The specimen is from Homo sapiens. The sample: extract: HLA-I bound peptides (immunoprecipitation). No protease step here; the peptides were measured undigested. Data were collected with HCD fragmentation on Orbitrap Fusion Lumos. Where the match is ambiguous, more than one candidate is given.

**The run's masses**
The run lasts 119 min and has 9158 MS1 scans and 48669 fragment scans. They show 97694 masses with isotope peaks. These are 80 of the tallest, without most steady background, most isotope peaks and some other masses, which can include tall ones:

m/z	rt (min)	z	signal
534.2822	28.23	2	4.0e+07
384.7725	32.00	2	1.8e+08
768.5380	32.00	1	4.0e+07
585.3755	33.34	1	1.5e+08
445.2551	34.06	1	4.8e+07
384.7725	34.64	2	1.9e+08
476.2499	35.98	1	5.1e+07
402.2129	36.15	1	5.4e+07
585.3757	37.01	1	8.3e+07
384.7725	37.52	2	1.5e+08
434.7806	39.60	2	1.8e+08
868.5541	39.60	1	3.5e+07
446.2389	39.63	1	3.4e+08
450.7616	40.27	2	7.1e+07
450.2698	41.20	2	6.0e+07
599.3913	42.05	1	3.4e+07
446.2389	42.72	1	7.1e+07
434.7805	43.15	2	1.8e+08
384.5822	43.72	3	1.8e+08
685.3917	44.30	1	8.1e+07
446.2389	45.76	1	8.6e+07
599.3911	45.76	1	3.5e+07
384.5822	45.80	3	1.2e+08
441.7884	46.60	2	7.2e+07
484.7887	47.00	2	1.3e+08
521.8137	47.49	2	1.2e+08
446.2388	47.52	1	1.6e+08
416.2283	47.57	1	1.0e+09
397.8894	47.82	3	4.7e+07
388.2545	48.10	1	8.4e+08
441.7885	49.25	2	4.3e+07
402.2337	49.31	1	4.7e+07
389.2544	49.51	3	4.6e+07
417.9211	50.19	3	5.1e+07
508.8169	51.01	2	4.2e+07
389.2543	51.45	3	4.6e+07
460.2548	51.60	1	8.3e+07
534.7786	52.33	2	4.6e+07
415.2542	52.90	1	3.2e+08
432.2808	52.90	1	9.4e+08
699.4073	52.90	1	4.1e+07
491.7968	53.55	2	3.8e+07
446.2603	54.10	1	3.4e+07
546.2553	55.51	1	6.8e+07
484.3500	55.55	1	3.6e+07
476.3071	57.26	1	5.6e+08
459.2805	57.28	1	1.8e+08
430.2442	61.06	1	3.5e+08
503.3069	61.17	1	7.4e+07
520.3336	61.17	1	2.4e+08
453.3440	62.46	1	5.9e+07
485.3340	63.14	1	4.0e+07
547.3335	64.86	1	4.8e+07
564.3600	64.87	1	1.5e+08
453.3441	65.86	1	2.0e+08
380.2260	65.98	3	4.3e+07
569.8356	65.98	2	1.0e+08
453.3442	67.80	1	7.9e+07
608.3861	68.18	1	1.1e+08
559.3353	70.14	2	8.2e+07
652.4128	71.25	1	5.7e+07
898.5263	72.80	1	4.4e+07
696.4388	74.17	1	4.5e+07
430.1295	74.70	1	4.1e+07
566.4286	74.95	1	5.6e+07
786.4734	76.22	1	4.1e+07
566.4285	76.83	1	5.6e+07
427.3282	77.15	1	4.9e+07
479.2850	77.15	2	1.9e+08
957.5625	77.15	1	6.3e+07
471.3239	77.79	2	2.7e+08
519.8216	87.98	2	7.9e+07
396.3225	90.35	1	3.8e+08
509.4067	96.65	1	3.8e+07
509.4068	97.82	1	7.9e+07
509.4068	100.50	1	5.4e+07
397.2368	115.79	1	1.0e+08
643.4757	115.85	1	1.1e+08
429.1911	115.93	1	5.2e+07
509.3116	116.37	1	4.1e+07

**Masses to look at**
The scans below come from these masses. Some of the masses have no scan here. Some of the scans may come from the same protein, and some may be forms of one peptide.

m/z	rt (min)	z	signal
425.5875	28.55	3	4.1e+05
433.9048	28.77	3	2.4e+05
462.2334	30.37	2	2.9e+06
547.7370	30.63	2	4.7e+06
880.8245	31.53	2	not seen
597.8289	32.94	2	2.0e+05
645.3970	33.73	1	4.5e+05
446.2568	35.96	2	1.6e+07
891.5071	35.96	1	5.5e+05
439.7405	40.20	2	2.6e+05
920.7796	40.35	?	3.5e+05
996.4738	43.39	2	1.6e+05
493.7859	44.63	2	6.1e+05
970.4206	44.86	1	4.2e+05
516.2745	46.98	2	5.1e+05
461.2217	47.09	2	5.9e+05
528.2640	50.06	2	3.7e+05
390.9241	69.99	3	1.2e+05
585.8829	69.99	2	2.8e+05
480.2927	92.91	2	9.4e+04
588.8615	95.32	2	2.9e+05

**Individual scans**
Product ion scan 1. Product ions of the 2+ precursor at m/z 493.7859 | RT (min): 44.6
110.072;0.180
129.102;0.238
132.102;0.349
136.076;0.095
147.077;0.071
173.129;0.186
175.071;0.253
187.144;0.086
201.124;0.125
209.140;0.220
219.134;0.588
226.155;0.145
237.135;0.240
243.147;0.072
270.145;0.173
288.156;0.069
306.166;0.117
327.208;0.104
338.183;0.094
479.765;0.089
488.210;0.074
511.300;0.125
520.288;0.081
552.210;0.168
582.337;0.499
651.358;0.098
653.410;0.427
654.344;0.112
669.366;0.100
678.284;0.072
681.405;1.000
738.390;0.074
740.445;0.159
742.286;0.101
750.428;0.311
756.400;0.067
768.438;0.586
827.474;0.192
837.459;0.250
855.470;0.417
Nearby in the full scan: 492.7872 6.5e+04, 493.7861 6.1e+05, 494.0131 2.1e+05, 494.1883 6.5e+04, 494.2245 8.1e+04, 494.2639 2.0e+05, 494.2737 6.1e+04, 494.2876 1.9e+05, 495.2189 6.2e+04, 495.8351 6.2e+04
Candidates:
1. APRSVAVSSI (0.90)
From: Interleukin-27 receptor subunit alpha (IL27RA, Q6UWB1)
Peaks accounted for: 132.102 is y1+, 147.077 is internal SS-CO, 175.071 is internal SS, 201.124 is y2-H2O+, 219.134 is y2+, 288.156 is y3-H2O+, 306.166 is y3+, 511.300 is b5+, 582.337 is b6+, 653.410 is a7+, 681.405 is b7+, 740.445 is a8+, 750.428 is b8-H2O+, 768.438 is b8+, 827.474 is a9+, 837.459 is b9-H2O+, 855.470 is b9+

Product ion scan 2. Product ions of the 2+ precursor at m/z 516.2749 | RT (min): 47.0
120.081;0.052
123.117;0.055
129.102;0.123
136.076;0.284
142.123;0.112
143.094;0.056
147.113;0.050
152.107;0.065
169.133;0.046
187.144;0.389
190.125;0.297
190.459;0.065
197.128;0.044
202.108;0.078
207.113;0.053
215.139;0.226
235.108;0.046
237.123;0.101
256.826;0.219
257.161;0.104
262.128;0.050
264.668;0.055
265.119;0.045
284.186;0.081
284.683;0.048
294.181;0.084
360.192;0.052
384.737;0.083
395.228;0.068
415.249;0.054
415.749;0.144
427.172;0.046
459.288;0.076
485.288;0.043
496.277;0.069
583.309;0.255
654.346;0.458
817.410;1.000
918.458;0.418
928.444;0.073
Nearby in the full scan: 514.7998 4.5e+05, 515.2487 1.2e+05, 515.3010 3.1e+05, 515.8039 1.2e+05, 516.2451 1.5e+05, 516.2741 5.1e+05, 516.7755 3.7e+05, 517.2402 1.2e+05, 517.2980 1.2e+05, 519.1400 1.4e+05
Candidates:
1. LTYASTTFK (0.99)
From: Transmembrane protein C1orf162 (C1orf162, Q8NEQ5)
Peaks accounted for: 120.081 is F immonium, 129.102 is y1-H2O+, 136.076 is Y immonium, 147.113 is y1+, 187.144 is a2+, 197.128 is b2-H2O+, 207.113 is internal YA-CO, 215.139 is b2+, 235.108 is internal YA, 237.123 is internal TY-CO, 265.119 is internal TY, 294.181 is y2+, 360.192 is b3-H2O+, 395.228 is y3+, 496.277 is y4+, 583.309 is y5+, 654.346 is y6+, 817.410 is y7+, 918.458 is y8+

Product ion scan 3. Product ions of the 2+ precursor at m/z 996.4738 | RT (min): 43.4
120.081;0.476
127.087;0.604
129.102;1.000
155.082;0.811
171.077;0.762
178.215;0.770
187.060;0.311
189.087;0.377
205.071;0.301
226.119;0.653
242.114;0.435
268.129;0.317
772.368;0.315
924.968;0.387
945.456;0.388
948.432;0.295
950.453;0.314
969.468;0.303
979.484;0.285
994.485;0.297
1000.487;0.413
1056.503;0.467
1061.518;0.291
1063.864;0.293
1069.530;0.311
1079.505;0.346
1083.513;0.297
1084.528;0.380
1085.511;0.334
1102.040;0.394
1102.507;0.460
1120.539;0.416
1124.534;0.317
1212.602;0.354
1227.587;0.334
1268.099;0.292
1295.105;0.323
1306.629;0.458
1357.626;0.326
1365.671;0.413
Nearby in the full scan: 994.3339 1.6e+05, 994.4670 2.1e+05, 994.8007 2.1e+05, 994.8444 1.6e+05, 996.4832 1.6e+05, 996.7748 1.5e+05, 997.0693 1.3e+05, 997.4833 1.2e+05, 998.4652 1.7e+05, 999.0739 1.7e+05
Candidates: no confident match

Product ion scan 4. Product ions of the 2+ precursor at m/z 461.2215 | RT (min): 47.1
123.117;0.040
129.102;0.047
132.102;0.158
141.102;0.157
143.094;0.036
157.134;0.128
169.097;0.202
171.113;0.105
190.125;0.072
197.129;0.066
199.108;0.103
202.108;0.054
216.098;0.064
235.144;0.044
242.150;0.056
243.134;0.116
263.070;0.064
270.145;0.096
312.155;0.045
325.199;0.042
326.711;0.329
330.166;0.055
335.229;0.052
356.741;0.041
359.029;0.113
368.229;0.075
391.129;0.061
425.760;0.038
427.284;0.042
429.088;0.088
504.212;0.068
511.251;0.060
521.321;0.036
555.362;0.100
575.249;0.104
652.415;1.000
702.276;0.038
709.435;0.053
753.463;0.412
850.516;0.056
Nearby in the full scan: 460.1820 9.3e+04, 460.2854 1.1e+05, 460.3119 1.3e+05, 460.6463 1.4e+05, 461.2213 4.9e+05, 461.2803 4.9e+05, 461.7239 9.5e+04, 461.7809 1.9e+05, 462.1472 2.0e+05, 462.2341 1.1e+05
Candidates:
1. ALM[+15.9949]DGASQL (0.85)
2. another sequence or form (0.15)
From: Fibrinogen beta chain (FGB, P02675)
Peaks accounted for: 132.102 is y1+, 157.134 is a2+, 242.150 is y2-H2O+, 243.134 is y2-NH3+, 330.166 is y3-NH3+, 504.212 is b5+, 511.251 is b6-CH4SO+, 575.249 is b6+

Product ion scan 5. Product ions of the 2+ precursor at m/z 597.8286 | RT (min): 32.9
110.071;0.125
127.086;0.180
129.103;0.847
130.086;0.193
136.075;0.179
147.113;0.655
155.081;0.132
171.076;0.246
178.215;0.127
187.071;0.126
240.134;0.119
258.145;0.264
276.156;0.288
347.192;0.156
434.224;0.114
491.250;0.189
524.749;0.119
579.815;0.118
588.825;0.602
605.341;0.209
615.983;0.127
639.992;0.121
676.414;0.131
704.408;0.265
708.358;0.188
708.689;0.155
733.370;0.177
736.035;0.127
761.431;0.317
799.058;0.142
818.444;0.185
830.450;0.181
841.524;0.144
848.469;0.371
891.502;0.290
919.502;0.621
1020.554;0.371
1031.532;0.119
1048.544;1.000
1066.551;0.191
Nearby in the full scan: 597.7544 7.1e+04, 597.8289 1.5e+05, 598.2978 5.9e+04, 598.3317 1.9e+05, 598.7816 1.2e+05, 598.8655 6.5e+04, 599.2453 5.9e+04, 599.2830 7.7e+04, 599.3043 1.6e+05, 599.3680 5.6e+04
Candidates:
1. RVFTTVGSAEK (0.99)
From: Fatty acid synthase (FASN, P49327)
Peaks accounted for: 129.103 is y1-H2O+, 130.086 is y1-NH3+, 147.113 is y1+, 258.145 is y2-H2O+, 276.156 is y2+, 347.192 is y3+, 434.224 is y4+, 491.250 is y5+, 588.825 is parent-H2O++, 605.341 is b5+, 676.414 is a6+, 704.408 is b6+, 761.431 is b7+, 830.450 is b8-H2O+, 848.469 is b8+, 891.502 is a9+, 919.502 is b9+, 1020.554 is a10+, 1048.544 is b10+

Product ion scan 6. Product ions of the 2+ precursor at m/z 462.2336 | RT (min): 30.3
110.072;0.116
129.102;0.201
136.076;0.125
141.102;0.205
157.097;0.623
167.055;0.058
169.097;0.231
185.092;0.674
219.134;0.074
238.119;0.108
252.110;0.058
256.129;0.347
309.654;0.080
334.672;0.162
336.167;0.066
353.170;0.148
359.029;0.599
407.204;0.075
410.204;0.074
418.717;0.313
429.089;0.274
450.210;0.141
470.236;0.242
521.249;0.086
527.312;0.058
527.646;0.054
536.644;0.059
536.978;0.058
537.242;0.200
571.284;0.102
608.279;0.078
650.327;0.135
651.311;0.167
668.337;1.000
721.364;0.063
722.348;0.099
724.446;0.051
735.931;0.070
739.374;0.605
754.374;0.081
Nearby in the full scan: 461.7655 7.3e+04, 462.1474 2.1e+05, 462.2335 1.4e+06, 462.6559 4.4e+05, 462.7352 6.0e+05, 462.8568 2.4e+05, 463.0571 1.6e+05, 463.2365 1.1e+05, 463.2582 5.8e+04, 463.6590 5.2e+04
Candidates:
1. SPAPTHNSL (0.99)
From: Fatty acid synthase (FASN, P49327)
Peaks accounted for: 110.072 is H immonium, 141.102 is internal PA-CO, 157.097 is a2+, 169.097 is internal PA, 185.092 is b2+, 219.134 is y2+, 238.119 is b3-H2O+, 252.110 is internal HN, 256.129 is b3+, 334.672 is y6++, 336.167 is internal PTH, 353.170 is b7++, 407.204 is internal APTH, 410.204 is y8-NH3++, 418.717 is y8++, 450.210 is internal PTHN, 470.236 is y4+, 537.242 is internal PTHNS, 571.284 is y5+, 650.327 is y6-H2O+, 651.311 is y6-NH3+, 668.337 is y6+, 721.364 is y7-H2O+, 722.348 is y7-NH3+, 739.374 is y7+

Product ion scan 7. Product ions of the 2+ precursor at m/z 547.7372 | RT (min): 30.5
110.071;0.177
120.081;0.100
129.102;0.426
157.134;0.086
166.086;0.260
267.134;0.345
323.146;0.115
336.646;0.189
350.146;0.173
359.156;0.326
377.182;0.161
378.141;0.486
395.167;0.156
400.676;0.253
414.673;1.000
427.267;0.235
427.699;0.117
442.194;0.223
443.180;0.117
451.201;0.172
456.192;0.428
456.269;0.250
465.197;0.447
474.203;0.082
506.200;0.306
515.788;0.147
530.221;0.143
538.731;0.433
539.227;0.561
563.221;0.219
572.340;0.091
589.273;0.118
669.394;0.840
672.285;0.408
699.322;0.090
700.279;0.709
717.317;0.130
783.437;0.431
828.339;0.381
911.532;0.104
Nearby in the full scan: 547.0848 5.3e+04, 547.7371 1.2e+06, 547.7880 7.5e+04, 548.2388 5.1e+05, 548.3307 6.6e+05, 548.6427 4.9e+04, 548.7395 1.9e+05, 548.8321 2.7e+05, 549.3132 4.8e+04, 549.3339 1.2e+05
Candidates:
1. [-17.0265]-QEHQGHQTF (0.99)
From: E3 ubiquitin-protein ligase TRIM22 (TRIM22, Q8IYM9)
Peaks accounted for: 110.071 is H immonium, 120.081 is F immonium, 166.086 is y1+, 267.134 is y2+, 323.146 is internal HQG, 350.146 is a3+, 377.182 is y3-H2O+, 378.141 is b3+, 395.167 is internal EHQ, 414.673 is b7++, 427.699 is y7++, 456.192 is b8-H2O++, 465.197 is b8++, 506.200 is b4+, 538.731 is parent-H2O++, 539.227 is parent-NH3++, 563.221 is b5+, 589.273 is y5+, 672.285 is a6+, 699.322 is y6-H2O+, 700.279 is b6+, 828.339 is b7+
Probable second peptide in the scan: ALKNPPINTK (2+, m/z 548.33): 427.267 is b4+, 572.340 is y5+, 669.394 is y6+, 783.437 is y7+, 911.532 is y8+

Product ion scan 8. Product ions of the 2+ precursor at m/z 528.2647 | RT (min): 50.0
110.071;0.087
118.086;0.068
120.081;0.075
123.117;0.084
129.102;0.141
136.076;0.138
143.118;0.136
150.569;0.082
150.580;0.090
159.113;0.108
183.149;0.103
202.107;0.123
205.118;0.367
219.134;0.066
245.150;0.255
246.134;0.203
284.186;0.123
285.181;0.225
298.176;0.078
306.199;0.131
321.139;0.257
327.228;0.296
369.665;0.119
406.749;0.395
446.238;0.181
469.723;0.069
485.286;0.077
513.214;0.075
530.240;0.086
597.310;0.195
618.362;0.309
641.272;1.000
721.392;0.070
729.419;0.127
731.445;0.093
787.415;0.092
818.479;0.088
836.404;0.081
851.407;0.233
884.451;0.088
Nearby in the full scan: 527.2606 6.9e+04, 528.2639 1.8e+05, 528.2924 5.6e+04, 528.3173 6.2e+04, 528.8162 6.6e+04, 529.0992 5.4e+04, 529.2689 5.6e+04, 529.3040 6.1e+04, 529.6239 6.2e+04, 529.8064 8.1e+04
Candidates:
1. HLM[+15.9949]DQPLSV (0.99)
From: Laminin subunit gamma-2 (LAMC2, Q13753)
Peaks accounted for: 110.071 is H immonium, 118.086 is y1+, 205.118 is y2+, 298.176 is internal PLS, 321.139 is b5++, 369.665 is b6++, 469.723 is b8++, 513.214 is b4+, 641.272 is b5+, 787.415 is b7-CH4SO+, 851.407 is b7+

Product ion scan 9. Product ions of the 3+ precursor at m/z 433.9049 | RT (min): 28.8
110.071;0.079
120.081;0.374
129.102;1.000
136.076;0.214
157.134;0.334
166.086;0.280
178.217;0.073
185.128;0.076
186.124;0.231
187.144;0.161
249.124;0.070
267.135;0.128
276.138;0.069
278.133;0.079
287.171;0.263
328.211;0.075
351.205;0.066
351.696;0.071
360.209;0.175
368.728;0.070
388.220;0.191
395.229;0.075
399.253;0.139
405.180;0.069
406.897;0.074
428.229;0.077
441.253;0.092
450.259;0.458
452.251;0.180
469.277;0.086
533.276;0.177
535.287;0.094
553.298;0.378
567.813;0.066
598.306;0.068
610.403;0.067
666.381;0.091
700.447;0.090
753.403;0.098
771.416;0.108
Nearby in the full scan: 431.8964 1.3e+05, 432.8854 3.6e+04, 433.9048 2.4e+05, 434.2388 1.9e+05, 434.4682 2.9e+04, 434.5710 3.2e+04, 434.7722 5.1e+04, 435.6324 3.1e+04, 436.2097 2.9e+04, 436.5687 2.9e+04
Candidates:
1. KEM[+15.9949]KTITGKTF (0.99)
From: Actin-related protein 2/3 complex subunit 2 (ARPC2, O15144)
Peaks accounted for: 120.081 is F immonium, 166.086 is y1+, 249.124 is y2-H2O+, 267.135 is y2+, 287.171 is internal TGK, 388.220 is internal TGKT, 395.229 is y3+, 405.180 is b3+, 428.229 is parent-NH3+++, 452.251 is y4+, 469.277 is b4-CH4SO+, 533.276 is b4+, 535.287 is y5-H2O+, 553.298 is y5+, 567.813 is b10++, 666.381 is y6+

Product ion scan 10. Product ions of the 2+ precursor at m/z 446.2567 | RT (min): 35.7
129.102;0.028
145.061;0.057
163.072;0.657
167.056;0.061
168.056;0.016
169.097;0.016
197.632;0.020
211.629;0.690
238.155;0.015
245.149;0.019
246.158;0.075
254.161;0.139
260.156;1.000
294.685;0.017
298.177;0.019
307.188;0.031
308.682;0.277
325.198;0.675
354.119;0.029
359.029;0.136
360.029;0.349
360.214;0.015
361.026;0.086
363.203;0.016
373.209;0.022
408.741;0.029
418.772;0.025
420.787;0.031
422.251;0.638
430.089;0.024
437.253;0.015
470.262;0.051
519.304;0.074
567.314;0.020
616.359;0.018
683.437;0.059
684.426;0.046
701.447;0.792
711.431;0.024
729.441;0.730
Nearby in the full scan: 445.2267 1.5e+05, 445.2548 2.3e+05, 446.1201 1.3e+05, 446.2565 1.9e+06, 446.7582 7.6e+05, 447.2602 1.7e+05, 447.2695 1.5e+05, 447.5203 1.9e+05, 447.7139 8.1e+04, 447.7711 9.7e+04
Candidates:
1. RPAPPPISG (0.99)
From: Fibrinogen beta chain (FGB, P02675)
Peaks accounted for: 145.061 is y2-H2O+, 163.072 is y2+, 169.097 is internal PA, 211.629 is b4++, 254.161 is b2+, 260.156 is b5++, 298.177 is internal PIS, 307.188 is b3-H2O+, 308.682 is b6++, 325.198 is b3+, 363.203 is internal PAPP, 373.209 is y4+, 408.741 is b8++, 422.251 is b4+, 437.253 is parent-H2O++, 470.262 is y5+, 519.304 is b5+, 567.314 is y6+, 616.359 is b6+, 701.447 is a7+, 711.431 is b7-H2O+, 729.441 is b7+

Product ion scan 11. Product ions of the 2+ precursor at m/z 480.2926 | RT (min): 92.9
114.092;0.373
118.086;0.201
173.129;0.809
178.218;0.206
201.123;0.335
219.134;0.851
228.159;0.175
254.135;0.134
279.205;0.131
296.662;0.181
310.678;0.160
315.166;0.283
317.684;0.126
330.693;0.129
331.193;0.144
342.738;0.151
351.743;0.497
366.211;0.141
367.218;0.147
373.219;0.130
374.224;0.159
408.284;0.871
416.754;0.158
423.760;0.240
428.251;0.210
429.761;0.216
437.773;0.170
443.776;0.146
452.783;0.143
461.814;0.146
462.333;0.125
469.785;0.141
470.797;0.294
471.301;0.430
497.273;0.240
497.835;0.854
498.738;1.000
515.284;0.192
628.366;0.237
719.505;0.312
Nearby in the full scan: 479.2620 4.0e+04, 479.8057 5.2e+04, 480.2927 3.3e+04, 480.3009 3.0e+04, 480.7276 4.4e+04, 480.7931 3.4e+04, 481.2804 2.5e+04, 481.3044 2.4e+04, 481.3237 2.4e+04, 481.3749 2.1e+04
Candidates: no reliable match

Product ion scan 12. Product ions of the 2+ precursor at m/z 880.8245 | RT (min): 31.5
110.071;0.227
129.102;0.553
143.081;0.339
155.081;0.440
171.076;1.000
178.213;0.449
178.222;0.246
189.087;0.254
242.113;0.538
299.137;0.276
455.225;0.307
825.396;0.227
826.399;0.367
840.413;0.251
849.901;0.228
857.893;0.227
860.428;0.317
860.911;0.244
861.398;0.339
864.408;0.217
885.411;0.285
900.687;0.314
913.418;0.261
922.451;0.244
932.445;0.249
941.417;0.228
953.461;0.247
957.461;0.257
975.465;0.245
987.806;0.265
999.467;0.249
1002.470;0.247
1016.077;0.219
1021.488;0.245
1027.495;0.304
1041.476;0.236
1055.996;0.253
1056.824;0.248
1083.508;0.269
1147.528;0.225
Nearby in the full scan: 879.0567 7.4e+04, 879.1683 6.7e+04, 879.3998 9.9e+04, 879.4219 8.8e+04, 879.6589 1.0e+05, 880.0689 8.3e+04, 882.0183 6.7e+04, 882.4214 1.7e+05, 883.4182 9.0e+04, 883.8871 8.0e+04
Candidates: unidentified

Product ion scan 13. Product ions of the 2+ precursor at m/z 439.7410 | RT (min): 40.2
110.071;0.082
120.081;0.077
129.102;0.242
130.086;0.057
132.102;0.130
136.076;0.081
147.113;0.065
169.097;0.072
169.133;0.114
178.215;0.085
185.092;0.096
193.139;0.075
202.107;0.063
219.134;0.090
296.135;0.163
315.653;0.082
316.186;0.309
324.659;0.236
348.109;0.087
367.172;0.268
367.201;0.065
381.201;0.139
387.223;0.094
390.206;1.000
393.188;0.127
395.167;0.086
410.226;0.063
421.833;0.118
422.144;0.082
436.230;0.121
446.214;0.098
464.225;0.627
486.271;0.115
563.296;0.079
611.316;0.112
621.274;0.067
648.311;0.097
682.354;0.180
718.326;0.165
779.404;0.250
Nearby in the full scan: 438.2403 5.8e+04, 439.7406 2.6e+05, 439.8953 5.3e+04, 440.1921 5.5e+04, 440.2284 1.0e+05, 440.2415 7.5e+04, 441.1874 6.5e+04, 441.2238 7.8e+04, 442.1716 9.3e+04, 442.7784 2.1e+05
Candidates:
1. VPASHAPSL (0.99)
From: Glutathione hydrolase 5 proenzyme (GGT5, P36269)
Peaks accounted for: 110.071 is H immonium, 132.102 is y1+, 169.097 is internal PA, 169.133 is a2+, 185.092 is internal PS, 219.134 is y2+, 296.135 is internal ASH, 316.186 is y3+, 367.172 is internal ASHA, 381.201 is y8-H2O++, 387.223 is y4+, 390.206 is y8++, 393.188 is internal PASH, 464.225 is internal PASHA, 563.296 is b6+, 611.316 is y6+, 682.354 is y7+, 779.404 is y8+

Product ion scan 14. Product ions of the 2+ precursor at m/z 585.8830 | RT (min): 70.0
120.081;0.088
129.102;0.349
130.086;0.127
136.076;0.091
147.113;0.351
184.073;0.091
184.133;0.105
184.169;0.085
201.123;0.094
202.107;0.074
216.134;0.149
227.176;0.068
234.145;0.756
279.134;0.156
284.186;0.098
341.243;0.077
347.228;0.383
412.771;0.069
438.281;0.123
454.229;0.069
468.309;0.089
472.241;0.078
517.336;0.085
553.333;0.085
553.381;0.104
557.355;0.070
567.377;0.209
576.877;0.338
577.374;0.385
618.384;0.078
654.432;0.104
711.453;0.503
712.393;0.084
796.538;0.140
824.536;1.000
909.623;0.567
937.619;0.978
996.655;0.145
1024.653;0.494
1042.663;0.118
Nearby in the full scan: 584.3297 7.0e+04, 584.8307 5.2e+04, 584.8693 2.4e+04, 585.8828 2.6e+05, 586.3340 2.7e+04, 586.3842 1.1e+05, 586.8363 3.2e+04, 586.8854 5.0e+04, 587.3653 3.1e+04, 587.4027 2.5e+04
Candidates:
1. RLLGLTGLLSK (0.99)
From: Signal-regulatory protein delta (SIRPD, Q9H106)
Peaks accounted for: 129.102 is y1-H2O+, 130.086 is y1-NH3+, 147.113 is y1+, 201.123 is internal LS, 216.134 is y2-H2O+, 227.176 is internal LL, 234.145 is y2+, 347.228 is y3+, 412.771 is b8++, 517.336 is y5+, 553.381 is b5+, 576.877 is parent-H2O++, 577.374 is parent-NH3++, 618.384 is y6+, 654.432 is b6+, 711.453 is b7+, 796.538 is a8+, 824.536 is b8+, 909.623 is a9+, 937.619 is b9+, 996.655 is y10-H2O+, 1024.653 is b10+

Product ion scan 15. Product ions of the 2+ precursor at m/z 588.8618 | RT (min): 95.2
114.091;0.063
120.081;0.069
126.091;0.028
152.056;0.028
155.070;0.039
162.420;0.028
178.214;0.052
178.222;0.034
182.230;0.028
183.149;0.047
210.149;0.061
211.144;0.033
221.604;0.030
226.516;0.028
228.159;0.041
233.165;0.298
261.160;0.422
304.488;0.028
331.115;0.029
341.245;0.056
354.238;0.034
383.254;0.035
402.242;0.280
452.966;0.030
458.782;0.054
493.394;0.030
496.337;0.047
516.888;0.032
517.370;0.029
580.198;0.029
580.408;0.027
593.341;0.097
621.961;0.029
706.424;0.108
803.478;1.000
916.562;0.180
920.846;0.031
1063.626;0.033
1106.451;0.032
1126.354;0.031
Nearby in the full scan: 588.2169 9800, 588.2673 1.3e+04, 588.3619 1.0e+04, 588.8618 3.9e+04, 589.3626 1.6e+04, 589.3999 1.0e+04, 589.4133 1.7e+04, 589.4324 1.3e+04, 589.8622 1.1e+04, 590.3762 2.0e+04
Candidates:
1. IFLPILRTGF (0.95)
From: DNA replication licensing factor MCM7 (MCM7, P33993)
Peaks accounted for: 120.081 is F immonium, 183.149 is internal LP-CO, 211.144 is internal LP, 233.165 is a2+, 261.160 is b2+, 402.242 is y7++, 458.782 is y8++, 593.341 is y5+, 706.424 is y6+, 803.478 is y7+, 916.562 is y8+, 1063.626 is y9+

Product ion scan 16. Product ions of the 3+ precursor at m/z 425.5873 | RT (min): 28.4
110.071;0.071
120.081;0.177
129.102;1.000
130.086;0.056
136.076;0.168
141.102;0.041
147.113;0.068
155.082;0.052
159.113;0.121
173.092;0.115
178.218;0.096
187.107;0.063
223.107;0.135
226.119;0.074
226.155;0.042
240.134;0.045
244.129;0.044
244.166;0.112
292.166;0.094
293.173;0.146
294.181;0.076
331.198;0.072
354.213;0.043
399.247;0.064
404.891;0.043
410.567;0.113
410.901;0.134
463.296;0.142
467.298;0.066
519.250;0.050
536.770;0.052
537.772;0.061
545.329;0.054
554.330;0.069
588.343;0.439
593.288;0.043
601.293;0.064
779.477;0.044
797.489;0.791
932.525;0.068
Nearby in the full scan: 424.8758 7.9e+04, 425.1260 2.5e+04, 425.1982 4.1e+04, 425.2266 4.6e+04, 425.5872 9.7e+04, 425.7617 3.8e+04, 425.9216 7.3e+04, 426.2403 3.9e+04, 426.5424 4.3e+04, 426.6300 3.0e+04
Candidates:
1. VSYKPQKISPK (0.99)
From: ATP-binding cassette sub-family E member 1 (ABCE1, P61221)
Peaks accounted for: 129.102 is y1-H2O+, 130.086 is y1-NH3+, 136.076 is Y immonium, 147.113 is y1+, 159.113 is a2+, 187.107 is b2+, 226.119 is internal PQ, 226.155 is y2-H2O+, 244.166 is y2+, 292.166 is internal YK, 331.198 is y3+, 354.213 is internal KPQ, 399.247 is y7++, 463.296 is y8++, 467.298 is internal PQKI, 554.330 is internal PQKIS, 588.343 is y10++, 779.477 is y7-H2O+, 797.489 is y7+

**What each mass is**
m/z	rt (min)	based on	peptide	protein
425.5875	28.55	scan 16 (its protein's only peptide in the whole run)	VSYKPQKISPK	ABCE1 (rests on one peptide)
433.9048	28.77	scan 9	KEM[+15.9949]KTITGKTF	ARPC2
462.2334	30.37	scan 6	SPAPTHNSL	FASN
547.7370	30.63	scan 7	[-17.0265]-QEHQGHQTF	TRIM22
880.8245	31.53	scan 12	unassigned	-
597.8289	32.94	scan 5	RVFTTVGSAEK	FASN
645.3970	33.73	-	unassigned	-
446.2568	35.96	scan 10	RPAPPPISG	FGB
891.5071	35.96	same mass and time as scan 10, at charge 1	RPAPPPISG	FGB
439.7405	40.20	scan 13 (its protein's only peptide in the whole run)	VPASHAPSL	GGT5 (rests on one peptide)
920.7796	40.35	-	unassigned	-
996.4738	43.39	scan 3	unassigned	-
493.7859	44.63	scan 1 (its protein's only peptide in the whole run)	APRSVAVSSI	IL27RA (rests on one peptide)
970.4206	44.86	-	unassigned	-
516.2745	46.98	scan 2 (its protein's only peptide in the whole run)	LTYASTTFK	C1orf162 (rests on one peptide)
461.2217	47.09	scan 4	ALM[+15.9949]DGASQL	FGB
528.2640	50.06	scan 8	HLM[+15.9949]DQPLSV	LAMC2
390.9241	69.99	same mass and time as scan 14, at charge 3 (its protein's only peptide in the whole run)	RLLGLTGLLSK	SIRPD (rests on one peptide)
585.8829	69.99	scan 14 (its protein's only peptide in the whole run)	RLLGLTGLLSK	SIRPD (rests on one peptide)
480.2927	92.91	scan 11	unassigned	-
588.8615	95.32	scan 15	IFLPILRTGF	MCM7

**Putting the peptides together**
- Scans 4 and 10: 2 peptides of Fibrinogen beta chain (FGB, P02675). These scans cover residues 60-68 and 382-390 of its 491 residues.
- Scans 5 and 6: 2 peptides of Fatty acid synthase (FASN, P49327). These scans cover residues 1694-1704 and 2326-2334 of its 2511 residues.